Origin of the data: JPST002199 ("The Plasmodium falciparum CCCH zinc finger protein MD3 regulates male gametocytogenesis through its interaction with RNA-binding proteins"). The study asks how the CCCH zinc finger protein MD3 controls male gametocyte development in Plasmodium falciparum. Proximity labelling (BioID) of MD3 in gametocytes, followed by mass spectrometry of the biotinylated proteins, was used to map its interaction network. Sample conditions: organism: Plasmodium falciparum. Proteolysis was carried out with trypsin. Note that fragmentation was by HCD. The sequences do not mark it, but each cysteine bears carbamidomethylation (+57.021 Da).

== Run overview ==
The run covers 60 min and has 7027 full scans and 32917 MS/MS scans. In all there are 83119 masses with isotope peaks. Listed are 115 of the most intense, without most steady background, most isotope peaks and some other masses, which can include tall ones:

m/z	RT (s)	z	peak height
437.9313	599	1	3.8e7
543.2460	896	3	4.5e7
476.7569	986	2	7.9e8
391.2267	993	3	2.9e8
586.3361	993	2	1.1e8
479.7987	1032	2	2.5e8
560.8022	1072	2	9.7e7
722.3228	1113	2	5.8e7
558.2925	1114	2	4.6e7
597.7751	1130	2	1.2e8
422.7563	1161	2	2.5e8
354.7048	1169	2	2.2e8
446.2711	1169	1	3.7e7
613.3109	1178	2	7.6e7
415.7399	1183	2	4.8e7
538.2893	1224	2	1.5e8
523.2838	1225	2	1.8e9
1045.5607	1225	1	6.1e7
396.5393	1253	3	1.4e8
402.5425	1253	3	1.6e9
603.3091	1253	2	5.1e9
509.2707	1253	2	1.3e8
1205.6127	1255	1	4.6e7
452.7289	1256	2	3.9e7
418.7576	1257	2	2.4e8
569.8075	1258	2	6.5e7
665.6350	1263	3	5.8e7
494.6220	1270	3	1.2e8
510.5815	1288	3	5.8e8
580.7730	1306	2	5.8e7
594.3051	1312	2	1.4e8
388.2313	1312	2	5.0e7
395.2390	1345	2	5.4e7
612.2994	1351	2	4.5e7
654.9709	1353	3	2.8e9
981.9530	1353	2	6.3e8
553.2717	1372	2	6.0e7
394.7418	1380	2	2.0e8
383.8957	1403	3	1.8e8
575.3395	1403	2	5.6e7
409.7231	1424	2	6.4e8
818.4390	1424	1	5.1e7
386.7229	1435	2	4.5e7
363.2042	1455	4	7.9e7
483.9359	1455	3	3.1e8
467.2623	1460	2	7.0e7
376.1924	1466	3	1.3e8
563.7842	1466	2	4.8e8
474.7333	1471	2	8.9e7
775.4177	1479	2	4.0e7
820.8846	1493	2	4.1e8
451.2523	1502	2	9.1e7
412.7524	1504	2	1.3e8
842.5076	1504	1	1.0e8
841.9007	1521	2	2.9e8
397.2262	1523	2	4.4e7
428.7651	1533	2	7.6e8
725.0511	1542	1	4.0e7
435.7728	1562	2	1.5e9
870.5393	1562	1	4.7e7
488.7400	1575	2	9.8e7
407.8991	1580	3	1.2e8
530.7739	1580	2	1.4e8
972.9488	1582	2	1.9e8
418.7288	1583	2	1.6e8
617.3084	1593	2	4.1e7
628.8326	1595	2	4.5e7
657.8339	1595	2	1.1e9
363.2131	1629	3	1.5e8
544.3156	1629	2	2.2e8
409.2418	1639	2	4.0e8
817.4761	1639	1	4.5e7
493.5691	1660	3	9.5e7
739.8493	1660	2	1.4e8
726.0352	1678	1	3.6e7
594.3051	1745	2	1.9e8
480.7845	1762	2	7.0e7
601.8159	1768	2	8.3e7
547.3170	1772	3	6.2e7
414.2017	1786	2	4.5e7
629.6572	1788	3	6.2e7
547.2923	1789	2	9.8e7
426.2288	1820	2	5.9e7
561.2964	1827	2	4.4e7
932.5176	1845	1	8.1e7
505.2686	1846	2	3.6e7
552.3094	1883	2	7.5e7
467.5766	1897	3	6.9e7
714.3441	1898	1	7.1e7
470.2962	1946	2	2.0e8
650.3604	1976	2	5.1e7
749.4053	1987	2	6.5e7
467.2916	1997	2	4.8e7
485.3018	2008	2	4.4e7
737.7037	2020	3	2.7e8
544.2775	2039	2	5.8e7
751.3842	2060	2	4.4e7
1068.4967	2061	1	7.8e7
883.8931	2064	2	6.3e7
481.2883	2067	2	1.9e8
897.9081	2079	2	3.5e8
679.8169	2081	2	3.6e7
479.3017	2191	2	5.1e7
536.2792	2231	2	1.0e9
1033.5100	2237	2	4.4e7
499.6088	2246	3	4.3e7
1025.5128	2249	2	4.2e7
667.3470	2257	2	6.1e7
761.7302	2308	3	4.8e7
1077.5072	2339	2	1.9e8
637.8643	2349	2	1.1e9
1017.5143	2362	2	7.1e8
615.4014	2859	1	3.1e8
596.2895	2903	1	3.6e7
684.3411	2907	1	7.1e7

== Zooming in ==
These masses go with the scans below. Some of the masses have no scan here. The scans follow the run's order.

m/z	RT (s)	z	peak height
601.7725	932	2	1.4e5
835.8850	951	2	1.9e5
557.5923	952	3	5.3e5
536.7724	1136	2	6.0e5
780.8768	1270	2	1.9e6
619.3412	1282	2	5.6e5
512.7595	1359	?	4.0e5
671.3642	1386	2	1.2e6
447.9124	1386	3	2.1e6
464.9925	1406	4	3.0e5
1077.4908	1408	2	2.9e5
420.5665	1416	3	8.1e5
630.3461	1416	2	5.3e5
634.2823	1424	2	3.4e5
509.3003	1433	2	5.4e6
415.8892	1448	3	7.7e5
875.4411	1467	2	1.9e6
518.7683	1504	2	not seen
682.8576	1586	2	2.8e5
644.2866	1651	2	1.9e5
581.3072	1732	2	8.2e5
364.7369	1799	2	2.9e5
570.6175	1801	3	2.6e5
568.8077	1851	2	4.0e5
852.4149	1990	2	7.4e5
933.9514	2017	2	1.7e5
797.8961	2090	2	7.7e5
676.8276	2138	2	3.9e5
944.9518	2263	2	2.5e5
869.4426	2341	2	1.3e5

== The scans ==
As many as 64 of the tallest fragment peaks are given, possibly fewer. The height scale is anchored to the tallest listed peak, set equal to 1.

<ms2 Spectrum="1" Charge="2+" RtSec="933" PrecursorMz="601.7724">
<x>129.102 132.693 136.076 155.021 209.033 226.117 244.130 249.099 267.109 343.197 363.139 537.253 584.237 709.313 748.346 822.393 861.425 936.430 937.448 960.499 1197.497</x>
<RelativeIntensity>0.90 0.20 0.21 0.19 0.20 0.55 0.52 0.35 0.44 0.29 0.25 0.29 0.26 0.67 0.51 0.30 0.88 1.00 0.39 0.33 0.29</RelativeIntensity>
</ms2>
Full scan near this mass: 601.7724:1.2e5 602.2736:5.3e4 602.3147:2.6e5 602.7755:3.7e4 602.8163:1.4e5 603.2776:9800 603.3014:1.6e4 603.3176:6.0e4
Peaks accounted for: no ion series assigned
Candidate peptides: no confident match

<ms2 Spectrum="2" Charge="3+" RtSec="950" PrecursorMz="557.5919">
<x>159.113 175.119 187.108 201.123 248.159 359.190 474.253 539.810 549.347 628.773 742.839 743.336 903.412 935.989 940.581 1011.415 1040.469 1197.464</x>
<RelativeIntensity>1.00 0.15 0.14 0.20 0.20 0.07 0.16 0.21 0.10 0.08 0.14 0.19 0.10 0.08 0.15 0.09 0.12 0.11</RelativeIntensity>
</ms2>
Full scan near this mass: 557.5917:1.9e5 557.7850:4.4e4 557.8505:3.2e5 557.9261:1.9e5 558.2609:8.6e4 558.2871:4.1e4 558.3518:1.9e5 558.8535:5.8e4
Peaks accounted for: 248.159 (y_2), 474.253 (y_4), 903.412 (y_8), 1040.469 (y_9), 628.773 (y_11(2+)), 187.108 (b_2), 359.190 (y_3-H2O), 159.113 (a_2), 201.123 (int(IS))
Candidate peptides: {"SVDISEHNSNNPETK": 0.90}

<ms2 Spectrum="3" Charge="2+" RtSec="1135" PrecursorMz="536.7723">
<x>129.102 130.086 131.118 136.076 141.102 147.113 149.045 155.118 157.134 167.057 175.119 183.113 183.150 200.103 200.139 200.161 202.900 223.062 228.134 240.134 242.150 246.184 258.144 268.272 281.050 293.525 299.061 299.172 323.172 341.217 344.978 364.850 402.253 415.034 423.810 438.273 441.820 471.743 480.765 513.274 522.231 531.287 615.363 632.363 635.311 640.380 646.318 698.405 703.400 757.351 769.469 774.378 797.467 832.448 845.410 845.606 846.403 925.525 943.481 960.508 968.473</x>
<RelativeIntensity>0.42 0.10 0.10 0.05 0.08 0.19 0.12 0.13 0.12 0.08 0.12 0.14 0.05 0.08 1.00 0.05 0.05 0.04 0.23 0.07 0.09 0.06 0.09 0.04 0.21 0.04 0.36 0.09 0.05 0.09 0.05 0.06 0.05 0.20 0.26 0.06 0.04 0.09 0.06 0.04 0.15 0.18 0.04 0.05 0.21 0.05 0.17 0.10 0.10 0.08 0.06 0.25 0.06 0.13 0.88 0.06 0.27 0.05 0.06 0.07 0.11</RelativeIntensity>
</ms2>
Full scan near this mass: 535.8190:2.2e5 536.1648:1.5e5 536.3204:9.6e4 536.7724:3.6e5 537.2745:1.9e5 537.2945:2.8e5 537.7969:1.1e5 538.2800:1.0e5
Peaks accounted for: 175.119 (y_1), 402.253 (y_3), 531.287 (y_4), 646.318 (y_5), 774.378 (y_6), 845.410 (y_7), 228.134 (b_2), 299.172 (b_3), 513.274 (y_4-H2O), 757.351 (y_6-NH3), 200.139 (a_2)
Candidate peptides: {"NIAQDEINR": 0.99}

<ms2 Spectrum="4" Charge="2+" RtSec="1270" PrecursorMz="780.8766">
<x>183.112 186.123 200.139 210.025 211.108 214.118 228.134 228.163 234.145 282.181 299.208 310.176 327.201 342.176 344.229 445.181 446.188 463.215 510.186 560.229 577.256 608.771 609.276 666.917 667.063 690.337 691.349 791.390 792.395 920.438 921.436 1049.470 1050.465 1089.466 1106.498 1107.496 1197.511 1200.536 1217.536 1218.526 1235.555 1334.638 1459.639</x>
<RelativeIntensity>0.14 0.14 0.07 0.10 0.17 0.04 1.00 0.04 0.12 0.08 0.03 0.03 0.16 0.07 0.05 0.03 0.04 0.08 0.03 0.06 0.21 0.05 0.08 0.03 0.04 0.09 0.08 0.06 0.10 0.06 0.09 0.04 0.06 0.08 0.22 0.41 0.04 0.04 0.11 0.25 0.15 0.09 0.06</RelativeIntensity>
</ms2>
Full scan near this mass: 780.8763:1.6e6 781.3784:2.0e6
Peaks accounted for: 234.145 (y_2), 463.215 (y_4), 577.256 (y_5), 690.337 (y_6), 791.390 (y_7), 920.438 (y_8), 1049.470 (y_9), 1106.498 (y_10), 228.134 (b_2), 327.201 (b_3), 446.188 (y_4-NH3), 560.229 (y_5-NH3), 1089.466 (y_10-NH3), 1217.536 (y_11-NH3), 608.771 (y_11-H2O(2+)), 609.276 (y_11-NH3(2+)), 211.108 (b_2-NH3), 310.176 (b_3-NH3), 200.139 (a_2), 299.208 (a_3), 186.123 (int(NV-CO)), 214.118 (int(NV)), 342.176 (int(NVQ))
Candidate peptides: {"INVQGEETLNNDSK": 0.99}

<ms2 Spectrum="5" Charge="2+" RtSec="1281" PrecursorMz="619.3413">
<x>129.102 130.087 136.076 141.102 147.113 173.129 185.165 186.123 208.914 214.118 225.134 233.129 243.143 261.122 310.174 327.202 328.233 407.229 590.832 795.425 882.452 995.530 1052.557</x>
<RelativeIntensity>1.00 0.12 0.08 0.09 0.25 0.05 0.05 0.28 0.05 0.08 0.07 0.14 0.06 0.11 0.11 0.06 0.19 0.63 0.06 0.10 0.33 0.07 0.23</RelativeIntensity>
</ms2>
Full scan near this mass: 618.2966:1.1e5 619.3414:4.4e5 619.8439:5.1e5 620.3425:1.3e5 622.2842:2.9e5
Peaks accounted for: 147.113 (y_1), 310.174 (y_2), 407.229 (y_3), 795.425 (y_7), 882.452 (y_8), 995.530 (y_9), 1052.557 (y_10), 590.832 (y_11(2+)), 186.123 (b_2), 243.143 (b_3), 129.102 (y_1-H2O), 130.087 (y_1-NH3), 225.134 (b_3-H2O), 233.129 (int(PY-CO)), 261.122 (int(PY)), 136.076 (imm. Y)
Candidate peptides: {"GKGISSSTLPYK": 0.99}

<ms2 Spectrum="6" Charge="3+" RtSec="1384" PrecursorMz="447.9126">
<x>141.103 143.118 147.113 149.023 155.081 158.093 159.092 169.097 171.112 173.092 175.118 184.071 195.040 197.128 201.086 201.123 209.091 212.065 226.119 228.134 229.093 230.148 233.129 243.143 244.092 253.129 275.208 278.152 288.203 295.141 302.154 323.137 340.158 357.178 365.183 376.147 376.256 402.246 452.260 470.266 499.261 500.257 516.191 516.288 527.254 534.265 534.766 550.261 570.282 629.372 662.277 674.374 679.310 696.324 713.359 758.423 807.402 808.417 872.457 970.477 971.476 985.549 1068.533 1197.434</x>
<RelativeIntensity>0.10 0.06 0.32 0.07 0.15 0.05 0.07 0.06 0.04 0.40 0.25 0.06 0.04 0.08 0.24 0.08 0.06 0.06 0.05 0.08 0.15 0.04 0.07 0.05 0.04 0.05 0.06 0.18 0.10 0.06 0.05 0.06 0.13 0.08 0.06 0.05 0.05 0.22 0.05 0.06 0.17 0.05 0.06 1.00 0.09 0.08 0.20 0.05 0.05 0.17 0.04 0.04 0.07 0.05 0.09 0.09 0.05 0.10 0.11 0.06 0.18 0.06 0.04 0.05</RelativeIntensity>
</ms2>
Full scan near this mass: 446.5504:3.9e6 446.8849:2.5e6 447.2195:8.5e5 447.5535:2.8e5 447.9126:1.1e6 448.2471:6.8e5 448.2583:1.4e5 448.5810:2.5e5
Peaks accounted for: 175.118 (y_1), 288.203 (y_2), 402.246 (y_3), 516.288 (y_4), 629.372 (y_5), 872.457 (y_7), 985.549 (y_8), 229.093 (b_2), 470.266 (b_4), 713.359 (b_6), 357.178 (b_6(2+)), 158.093 (y_1-NH3), 499.261 (y_4-NH3), 212.065 (b_2-NH3), 340.158 (b_3-NH3), 452.260 (b_4-H2O), 696.324 (b_6-NH3), 228.134 (int(LN)), 243.143 (int(NK)), 244.092 (int(NE))
Candidate peptides: {"NNKLNELNNLR": 0.99}

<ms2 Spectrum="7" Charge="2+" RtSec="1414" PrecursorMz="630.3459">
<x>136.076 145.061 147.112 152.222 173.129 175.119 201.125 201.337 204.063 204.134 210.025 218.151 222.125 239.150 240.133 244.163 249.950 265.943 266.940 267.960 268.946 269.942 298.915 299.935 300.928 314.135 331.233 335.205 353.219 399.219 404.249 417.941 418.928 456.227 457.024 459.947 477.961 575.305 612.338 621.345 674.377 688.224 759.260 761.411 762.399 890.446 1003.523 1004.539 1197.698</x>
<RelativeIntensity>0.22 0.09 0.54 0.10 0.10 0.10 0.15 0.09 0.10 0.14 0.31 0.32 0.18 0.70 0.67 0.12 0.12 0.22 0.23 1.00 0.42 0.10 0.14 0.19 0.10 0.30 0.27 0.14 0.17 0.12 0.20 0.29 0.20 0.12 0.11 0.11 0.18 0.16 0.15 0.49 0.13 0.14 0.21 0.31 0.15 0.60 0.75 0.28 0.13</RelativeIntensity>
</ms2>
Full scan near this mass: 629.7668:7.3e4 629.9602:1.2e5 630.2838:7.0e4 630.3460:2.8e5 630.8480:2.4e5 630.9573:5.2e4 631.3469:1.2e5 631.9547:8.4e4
Peaks accounted for: 147.112 (y_1), 218.151 (y_2), 331.233 (y_3), 575.305 (y_5), 674.377 (y_6), 761.411 (y_7), 890.446 (y_8), 1003.523 (y_9), 201.125 (y_2-NH3), 239.150 (b_2-H2O), 240.133 (b_2-NH3), 353.219 (b_3-NH3), 456.227 (b_8-H2O(2+)), 621.345 (parent-H2O(2+))
Candidate peptides: {"QKIESVEDLAK": 0.99}

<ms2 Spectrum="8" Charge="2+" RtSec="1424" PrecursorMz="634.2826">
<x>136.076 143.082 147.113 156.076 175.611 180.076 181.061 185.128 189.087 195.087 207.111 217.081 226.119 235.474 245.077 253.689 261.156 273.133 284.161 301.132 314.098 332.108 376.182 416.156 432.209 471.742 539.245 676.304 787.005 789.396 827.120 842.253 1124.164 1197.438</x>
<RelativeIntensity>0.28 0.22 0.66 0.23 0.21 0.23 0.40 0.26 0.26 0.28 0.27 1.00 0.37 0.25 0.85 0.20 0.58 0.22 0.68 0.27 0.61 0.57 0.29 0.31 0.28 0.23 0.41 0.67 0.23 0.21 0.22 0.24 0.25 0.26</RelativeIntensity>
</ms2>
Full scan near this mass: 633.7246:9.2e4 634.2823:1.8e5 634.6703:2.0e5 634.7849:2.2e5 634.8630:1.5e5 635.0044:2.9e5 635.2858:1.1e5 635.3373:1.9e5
Peaks accounted for: 147.113 (y_1), 261.156 (y_2), 376.182 (y_3), 539.245 (y_4), 676.304 (y_5), 789.396 (y_6), 245.077 (b_2), 332.108 (b_3), 314.098 (b_3-H2O), 217.081 (a_2), 273.133 (int(HY-CO)), 301.132 (int(HY)), 416.156 (int(HYD)), 136.076 (imm. Y)
Candidate peptides: {"DESFIHYDNK": 0.99}

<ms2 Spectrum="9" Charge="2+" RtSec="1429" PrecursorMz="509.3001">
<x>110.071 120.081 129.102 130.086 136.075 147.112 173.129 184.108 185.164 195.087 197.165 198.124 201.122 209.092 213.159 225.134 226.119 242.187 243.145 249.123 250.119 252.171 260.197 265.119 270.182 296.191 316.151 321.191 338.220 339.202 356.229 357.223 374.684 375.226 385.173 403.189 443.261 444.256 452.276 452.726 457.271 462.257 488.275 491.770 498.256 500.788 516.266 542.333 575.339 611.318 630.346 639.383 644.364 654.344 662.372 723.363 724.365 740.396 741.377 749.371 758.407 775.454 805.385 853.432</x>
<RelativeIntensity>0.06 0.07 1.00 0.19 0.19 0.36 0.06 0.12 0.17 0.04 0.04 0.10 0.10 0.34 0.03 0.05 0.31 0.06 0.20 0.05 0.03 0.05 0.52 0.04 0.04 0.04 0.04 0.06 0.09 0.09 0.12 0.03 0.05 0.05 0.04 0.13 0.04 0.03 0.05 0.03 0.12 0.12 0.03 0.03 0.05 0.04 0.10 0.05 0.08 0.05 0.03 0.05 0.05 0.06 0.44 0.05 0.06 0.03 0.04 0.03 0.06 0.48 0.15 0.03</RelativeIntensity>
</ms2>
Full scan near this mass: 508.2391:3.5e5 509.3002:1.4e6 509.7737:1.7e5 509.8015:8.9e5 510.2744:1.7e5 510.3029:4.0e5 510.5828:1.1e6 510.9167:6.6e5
Peaks accounted for: 147.112 (y_1), 260.197 (y_2), 375.226 (y_3), 462.257 (y_4), 575.339 (y_5), 662.372 (y_6), 775.454 (y_7), 452.276 (y_8(2+)), 243.145 (b_2), 356.229 (b_3), 443.261 (b_4), 758.407 (b_7), 129.102 (y_1-H2O), 130.086 (y_1-NH3), 242.187 (y_2-H2O), 644.364 (y_6-H2O), 225.134 (b_2-H2O), 226.119 (b_2-NH3), 338.220 (b_3-H2O), 339.202 (b_3-NH3), 740.396 (b_7-H2O), 741.377 (b_7-NH3), 500.788 (parent-NH3(2+)), 173.129 (int(LS-CO)), 201.122 (int(LS)), 316.151 (int(ISD))
Candidate peptides: {"NKLSISDLK": 0.99}

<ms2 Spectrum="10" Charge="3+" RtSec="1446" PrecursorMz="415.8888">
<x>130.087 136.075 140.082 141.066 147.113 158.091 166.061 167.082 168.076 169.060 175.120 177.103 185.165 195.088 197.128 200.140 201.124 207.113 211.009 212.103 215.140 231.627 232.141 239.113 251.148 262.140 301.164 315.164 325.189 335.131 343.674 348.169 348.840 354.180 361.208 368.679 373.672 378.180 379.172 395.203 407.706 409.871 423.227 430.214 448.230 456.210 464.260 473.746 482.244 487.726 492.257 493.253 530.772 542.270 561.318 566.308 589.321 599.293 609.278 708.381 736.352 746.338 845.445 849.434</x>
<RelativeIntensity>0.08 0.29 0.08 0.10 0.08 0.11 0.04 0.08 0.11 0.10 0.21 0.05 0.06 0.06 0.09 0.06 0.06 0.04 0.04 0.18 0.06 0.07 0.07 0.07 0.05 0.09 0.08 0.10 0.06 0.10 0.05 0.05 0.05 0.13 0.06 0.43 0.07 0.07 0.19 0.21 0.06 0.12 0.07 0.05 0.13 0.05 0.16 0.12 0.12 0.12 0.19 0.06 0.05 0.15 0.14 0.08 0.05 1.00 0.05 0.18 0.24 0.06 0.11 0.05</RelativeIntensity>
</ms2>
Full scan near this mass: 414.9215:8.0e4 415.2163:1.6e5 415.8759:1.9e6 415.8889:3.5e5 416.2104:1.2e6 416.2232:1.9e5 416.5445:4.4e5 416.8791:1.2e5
Peaks accounted for: 175.120 (y_1), 448.230 (y_3), 561.318 (y_4), 708.381 (y_5), 845.445 (y_6), 423.227 (y_6(2+)), 473.746 (y_7(2+)), 566.308 (y_9(2+)), 158.091 (y_1-NH3)
Candidate peptides: {"NGKTHFLCLR": 0.99}
Further peaks fit a co-eluting peptide: QGPNLHGFYGR (3+), giving 232.141 (y_2), 395.203 (y_3), 542.270 (y_4), 599.293 (y_5), 736.352 (y_6), 849.434 (y_7)

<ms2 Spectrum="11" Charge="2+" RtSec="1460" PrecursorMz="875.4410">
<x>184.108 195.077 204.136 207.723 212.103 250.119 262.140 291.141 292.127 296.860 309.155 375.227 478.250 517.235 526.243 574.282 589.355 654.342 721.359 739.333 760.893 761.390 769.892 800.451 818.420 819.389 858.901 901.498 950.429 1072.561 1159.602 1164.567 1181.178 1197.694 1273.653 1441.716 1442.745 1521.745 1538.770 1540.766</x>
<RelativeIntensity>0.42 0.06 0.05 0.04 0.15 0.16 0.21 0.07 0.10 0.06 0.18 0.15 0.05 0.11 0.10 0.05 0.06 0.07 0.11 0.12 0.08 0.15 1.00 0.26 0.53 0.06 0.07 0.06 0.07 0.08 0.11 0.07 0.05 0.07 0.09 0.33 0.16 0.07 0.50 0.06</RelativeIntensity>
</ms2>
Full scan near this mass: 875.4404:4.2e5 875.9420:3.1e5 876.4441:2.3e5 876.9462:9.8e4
Peaks accounted for: 262.140 (y_2), 375.227 (y_3), 589.355 (y_5), 800.451 (y_7), 901.498 (y_8), 1072.561 (y_10), 1159.602 (y_11), 1441.716 (y_14), 721.359 (y_14(2+)), 1538.770 (y_15), 769.892 (y_15(2+)), 818.420 (y_16(2+)), 212.103 (b_2), 309.155 (b_3), 950.429 (b_10), 1521.745 (y_15-NH3), 760.893 (y_15-H2O(2+)), 195.077 (b_2-NH3), 291.141 (b_3-H2O), 292.127 (b_3-NH3), 184.108 (a_2), 654.342 (int(PNTLLD))
Candidate peptides: {"NPPPANSGNTPNTLLDK": 0.99}

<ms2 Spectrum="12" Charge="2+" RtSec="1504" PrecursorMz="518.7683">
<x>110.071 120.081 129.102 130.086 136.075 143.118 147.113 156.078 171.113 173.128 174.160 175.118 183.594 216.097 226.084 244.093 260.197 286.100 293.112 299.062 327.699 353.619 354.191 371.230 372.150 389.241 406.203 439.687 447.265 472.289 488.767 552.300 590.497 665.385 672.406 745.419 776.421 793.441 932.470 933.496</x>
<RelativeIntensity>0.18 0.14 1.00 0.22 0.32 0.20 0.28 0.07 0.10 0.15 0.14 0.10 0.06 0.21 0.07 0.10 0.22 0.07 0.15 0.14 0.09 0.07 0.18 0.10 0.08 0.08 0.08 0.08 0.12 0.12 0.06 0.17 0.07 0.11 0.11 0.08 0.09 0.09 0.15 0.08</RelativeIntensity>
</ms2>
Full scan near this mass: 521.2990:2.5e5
Peaks accounted for: 147.113 (y_1), 260.197 (y_2), 389.241 (y_3), 552.300 (y_4), 665.385 (y_5), 793.441 (y_6), 244.093 (b_2), 372.150 (b_3), 129.102 (y_1-H2O), 130.086 (y_1-NH3), 371.230 (y_3-H2O), 776.421 (y_6-NH3), 226.084 (b_2-H2O), 216.097 (a_2), 136.075 (imm. Y)
Candidate peptides: {"NEQLYELK": 0.99}

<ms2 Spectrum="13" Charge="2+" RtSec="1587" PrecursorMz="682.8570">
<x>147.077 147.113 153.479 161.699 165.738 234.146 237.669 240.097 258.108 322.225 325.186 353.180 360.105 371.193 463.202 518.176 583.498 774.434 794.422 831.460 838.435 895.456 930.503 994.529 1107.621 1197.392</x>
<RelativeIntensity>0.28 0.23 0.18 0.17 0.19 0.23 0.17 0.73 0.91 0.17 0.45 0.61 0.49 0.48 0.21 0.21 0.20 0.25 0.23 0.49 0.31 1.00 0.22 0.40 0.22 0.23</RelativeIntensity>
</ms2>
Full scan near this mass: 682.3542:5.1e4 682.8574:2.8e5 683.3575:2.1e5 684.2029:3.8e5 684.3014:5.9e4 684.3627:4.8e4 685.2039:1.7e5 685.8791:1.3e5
Peaks accounted for: 147.113 (y_1), 234.146 (y_2), 838.435 (y_8), 895.456 (y_9), 994.529 (y_10), 1107.621 (y_11), 258.108 (b_2), 371.193 (b_3), 774.434 (y_8-CH4SO), 831.460 (y_9-CH4SO), 240.097 (b_2-H2O), 353.180 (b_3-H2O)
Candidate peptides: {"EQLVGGSSM[Oxidation]LISK": 0.99}

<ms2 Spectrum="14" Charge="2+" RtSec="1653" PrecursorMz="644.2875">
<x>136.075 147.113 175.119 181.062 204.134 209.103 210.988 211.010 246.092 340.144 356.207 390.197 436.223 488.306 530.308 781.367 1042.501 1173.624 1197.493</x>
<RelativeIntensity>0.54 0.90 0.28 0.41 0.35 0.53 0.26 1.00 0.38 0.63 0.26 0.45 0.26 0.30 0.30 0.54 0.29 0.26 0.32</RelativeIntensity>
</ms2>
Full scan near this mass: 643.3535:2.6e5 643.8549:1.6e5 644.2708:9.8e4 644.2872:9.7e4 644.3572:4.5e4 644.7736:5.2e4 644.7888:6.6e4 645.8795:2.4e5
Peaks accounted for: 147.113 (y_1), 204.134 (y_2), 390.197 (y_4), 781.367 (y_7), 1042.501 (y_9), 246.092 (b_2), 136.075 (imm. Y)
Candidate peptides: {"MNNFDYIGEGK": 0.99}

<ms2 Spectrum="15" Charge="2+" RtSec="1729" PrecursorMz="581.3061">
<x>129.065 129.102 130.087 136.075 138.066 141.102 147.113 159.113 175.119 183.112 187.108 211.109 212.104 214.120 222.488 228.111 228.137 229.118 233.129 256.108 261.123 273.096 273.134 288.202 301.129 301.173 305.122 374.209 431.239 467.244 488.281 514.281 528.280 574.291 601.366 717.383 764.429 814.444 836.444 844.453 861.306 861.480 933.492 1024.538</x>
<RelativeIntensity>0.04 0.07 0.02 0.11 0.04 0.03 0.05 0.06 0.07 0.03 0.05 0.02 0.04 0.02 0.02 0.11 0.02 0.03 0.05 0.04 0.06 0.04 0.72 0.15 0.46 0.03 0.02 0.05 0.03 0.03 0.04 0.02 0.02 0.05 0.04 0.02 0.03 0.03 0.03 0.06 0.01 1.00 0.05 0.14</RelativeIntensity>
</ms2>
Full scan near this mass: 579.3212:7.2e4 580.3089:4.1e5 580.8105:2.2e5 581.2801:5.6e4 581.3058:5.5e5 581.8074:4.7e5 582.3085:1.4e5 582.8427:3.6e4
Peaks accounted for: 175.119 (y_1), 288.202 (y_2), 488.281 (y_4), 601.366 (y_5), 764.429 (y_6), 861.480 (y_7), 1024.538 (y_8), 301.129 (b_2), 374.209 (y_6-NH3(2+)), 844.453 (y_7-NH3), 273.134 (a_2), 233.129 (int(YP-CO)), 261.123 (int(YP)), 136.075 (imm. Y)
Candidate peptides: {"HYPYLAELR": 0.99}

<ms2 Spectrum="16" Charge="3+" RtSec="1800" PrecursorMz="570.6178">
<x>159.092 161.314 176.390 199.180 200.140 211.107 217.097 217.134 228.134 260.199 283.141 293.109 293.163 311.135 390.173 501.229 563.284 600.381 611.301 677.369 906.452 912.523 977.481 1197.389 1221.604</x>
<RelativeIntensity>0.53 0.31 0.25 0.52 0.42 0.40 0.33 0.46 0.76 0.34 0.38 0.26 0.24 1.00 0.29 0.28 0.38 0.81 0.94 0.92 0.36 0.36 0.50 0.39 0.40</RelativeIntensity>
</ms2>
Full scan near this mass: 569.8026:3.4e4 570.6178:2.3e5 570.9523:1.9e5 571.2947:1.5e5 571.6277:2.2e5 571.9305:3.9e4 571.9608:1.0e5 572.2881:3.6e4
Peaks accounted for: 677.369 (y_5), 906.452 (y_7), 977.481 (y_8), 1221.604 (y_10), 611.301 (y_10(2+)), 228.134 (b_2), 563.284 (y_4-NH3), 211.107 (b_2-NH3), 200.140 (a_2)
Candidate peptides: {"VQFNPFADNPNYRK": 0.90}

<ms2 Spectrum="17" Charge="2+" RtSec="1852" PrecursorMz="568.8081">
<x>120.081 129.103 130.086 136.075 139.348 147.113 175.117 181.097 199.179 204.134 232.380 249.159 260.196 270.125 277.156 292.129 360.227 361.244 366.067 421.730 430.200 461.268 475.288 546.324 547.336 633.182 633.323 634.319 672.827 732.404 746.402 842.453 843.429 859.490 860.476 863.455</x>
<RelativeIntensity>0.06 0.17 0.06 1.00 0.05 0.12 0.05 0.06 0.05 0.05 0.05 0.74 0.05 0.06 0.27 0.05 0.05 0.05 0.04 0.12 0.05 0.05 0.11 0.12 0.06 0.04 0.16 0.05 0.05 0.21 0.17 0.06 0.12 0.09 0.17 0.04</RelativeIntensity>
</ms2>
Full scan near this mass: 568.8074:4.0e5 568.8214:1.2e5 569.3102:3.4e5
Peaks accounted for: 147.113 (y_1), 260.196 (y_2), 361.244 (y_3), 475.288 (y_4), 546.324 (y_5), 732.404 (y_6), 860.476 (y_7), 277.156 (b_2), 129.103 (y_1-H2O), 130.086 (y_1-NH3), 842.453 (y_7-H2O), 843.429 (y_7-NH3), 421.730 (y_7-H2O(2+)), 249.159 (a_2), 292.129 (int(YQ)), 136.075 (imm. Y)
Candidate peptides: {"LYQWANTLK": 0.99}

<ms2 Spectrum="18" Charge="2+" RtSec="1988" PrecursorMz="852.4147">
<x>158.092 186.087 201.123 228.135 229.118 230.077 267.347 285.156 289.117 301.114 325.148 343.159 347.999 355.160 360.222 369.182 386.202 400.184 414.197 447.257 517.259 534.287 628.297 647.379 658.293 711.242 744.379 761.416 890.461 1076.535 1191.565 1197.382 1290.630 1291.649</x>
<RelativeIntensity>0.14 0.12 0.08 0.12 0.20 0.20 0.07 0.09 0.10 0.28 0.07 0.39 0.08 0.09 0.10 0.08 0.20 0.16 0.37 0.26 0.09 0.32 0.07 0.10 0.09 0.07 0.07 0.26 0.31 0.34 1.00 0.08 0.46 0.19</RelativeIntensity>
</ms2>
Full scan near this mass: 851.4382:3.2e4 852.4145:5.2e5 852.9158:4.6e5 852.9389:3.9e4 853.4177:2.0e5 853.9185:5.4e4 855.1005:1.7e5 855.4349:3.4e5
Peaks accounted for: 360.222 (y_3), 447.257 (y_4), 534.287 (y_5), 647.379 (y_6), 761.416 (y_7), 890.461 (y_8), 1076.535 (y_9), 1191.565 (y_10), 1290.630 (y_11), 229.118 (b_2), 343.159 (b_3), 414.197 (b_4), 628.297 (b_6), 517.259 (y_5-NH3), 744.379 (y_7-NH3), 325.148 (b_3-H2O), 201.123 (a_2), 386.202 (a_4), 158.092 (int(NA-CO)), 186.087 (int(NA)), 228.135 (int(NL)), 230.077 (int(DN)), 285.156 (int(NAV)), 301.114 (int(DNA)), 400.184 (int(DNAV))
Candidate peptides: {"LDNAVDWENLSSNVK": 0.99}

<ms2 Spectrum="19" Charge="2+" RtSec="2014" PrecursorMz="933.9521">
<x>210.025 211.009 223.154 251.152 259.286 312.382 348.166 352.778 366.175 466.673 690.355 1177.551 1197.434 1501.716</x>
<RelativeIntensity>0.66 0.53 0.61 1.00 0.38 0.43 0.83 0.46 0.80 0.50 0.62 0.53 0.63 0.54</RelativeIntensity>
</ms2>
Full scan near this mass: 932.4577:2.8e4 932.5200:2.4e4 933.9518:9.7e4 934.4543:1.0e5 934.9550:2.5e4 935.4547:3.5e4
Peaks accounted for: 1177.551 (y_10), 1501.716 (y_13), 251.152 (b_2), 366.175 (b_3), 690.355 (b_6), 348.166 (b_3-H2O), 223.154 (a_2)
Candidate peptides: {"HLDPLNPFDNENNISK": 0.60}

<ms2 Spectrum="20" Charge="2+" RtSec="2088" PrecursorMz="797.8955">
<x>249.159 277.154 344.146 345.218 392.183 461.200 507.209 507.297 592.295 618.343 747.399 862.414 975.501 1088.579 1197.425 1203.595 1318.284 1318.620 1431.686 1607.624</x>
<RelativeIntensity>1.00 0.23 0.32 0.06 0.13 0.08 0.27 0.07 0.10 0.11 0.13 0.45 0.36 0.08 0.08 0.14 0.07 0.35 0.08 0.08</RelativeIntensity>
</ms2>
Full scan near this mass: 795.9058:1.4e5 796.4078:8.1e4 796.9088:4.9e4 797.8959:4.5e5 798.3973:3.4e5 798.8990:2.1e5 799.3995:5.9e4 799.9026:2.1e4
Peaks accounted for: 618.343 (y_5), 747.399 (y_6), 862.414 (y_7), 975.501 (y_8), 1088.579 (y_9), 1203.595 (y_10), 1318.620 (y_11), 277.154 (b_2), 392.183 (b_3), 507.209 (b_4), 249.159 (a_2), 344.146 (int(LDD))
Candidate peptides: {"YLDDLIDEEQTIK": 0.99}

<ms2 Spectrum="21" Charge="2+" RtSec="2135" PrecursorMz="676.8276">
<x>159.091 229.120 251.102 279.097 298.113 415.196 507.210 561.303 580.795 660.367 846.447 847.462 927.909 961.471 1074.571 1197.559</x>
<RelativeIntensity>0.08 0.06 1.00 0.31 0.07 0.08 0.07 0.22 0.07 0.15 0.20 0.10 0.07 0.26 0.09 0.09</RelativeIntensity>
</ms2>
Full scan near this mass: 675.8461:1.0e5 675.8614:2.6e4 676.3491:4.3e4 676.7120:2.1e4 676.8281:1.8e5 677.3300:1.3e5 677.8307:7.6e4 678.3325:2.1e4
Peaks accounted for: 561.303 (y_5), 660.367 (y_6), 846.447 (y_7), 961.471 (y_8), 1074.571 (y_9), 279.097 (b_2), 507.210 (b_4), 251.102 (a_2), 229.120 (int(LD)), 415.196 (int(LDW)), 159.091 (imm. W)
Candidate peptides: {"DYLDWVNNSVK": 0.99}

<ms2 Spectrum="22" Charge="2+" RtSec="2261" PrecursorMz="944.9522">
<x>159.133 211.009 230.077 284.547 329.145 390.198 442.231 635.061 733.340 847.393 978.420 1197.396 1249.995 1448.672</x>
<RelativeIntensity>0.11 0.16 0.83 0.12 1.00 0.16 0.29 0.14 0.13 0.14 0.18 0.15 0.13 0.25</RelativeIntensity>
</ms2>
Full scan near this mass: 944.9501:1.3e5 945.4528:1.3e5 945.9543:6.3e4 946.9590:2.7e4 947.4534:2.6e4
Peaks accounted for: 390.198 (y_3), 733.340 (y_6), 847.393 (y_7), 978.420 (y_8), 230.077 (b_2), 329.145 (b_3), 442.231 (b_4)
Candidate peptides: {"DNVIVQEIMNEDVNEK": 0.90}

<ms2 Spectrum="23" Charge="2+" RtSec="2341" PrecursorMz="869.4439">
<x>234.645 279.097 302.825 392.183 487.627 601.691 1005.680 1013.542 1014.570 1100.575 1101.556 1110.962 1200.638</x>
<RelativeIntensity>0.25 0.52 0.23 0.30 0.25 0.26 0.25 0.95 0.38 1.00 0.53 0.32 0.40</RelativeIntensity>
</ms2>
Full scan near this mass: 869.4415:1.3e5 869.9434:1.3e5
Peaks accounted for: 1013.542 (y_10), 1100.575 (y_11), 279.097 (b_2), 392.183 (b_3)
Candidate peptides: {"YDIFVSPNIGTIEGGR": 0.90}

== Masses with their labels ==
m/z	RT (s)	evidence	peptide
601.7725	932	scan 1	unknown
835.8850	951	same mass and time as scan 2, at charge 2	SVDISEHNSNNPETK
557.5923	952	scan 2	SVDISEHNSNNPETK
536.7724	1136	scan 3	NIAQDEINR
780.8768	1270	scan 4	INVQGEETLNNDSK
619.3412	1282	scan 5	GKGISSSTLPYK
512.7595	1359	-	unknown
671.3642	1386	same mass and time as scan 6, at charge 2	NNKLNELNNLR
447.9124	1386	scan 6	NNKLNELNNLR
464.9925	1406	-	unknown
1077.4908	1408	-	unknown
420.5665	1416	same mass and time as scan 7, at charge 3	QKIESVEDLAK
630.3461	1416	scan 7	QKIESVEDLAK
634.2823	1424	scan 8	DESFIHYDNK
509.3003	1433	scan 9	NKLSISDLK
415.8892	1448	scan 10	NGKTHFLCLR
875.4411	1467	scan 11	NPPPANSGNTPNTLLDK
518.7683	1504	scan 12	NEQLYELK
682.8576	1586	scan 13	EQLVGGSSM[Oxidation]LISK
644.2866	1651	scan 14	MNNFDYIGEGK
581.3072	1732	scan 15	HYPYLAELR
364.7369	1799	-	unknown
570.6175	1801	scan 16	VQFNPFADNPNYRK
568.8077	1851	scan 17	LYQWANTLK
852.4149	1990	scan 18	LDNAVDWENLSSNVK
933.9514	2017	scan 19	HLDPLNPFDNENNISK (uncertain)
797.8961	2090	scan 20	YLDDLIDEEQTIK
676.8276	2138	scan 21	DYLDWVNNSVK
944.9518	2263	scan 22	DNVIVQEIMNEDVNEK
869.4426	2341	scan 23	YDIFVSPNIGTIEGGR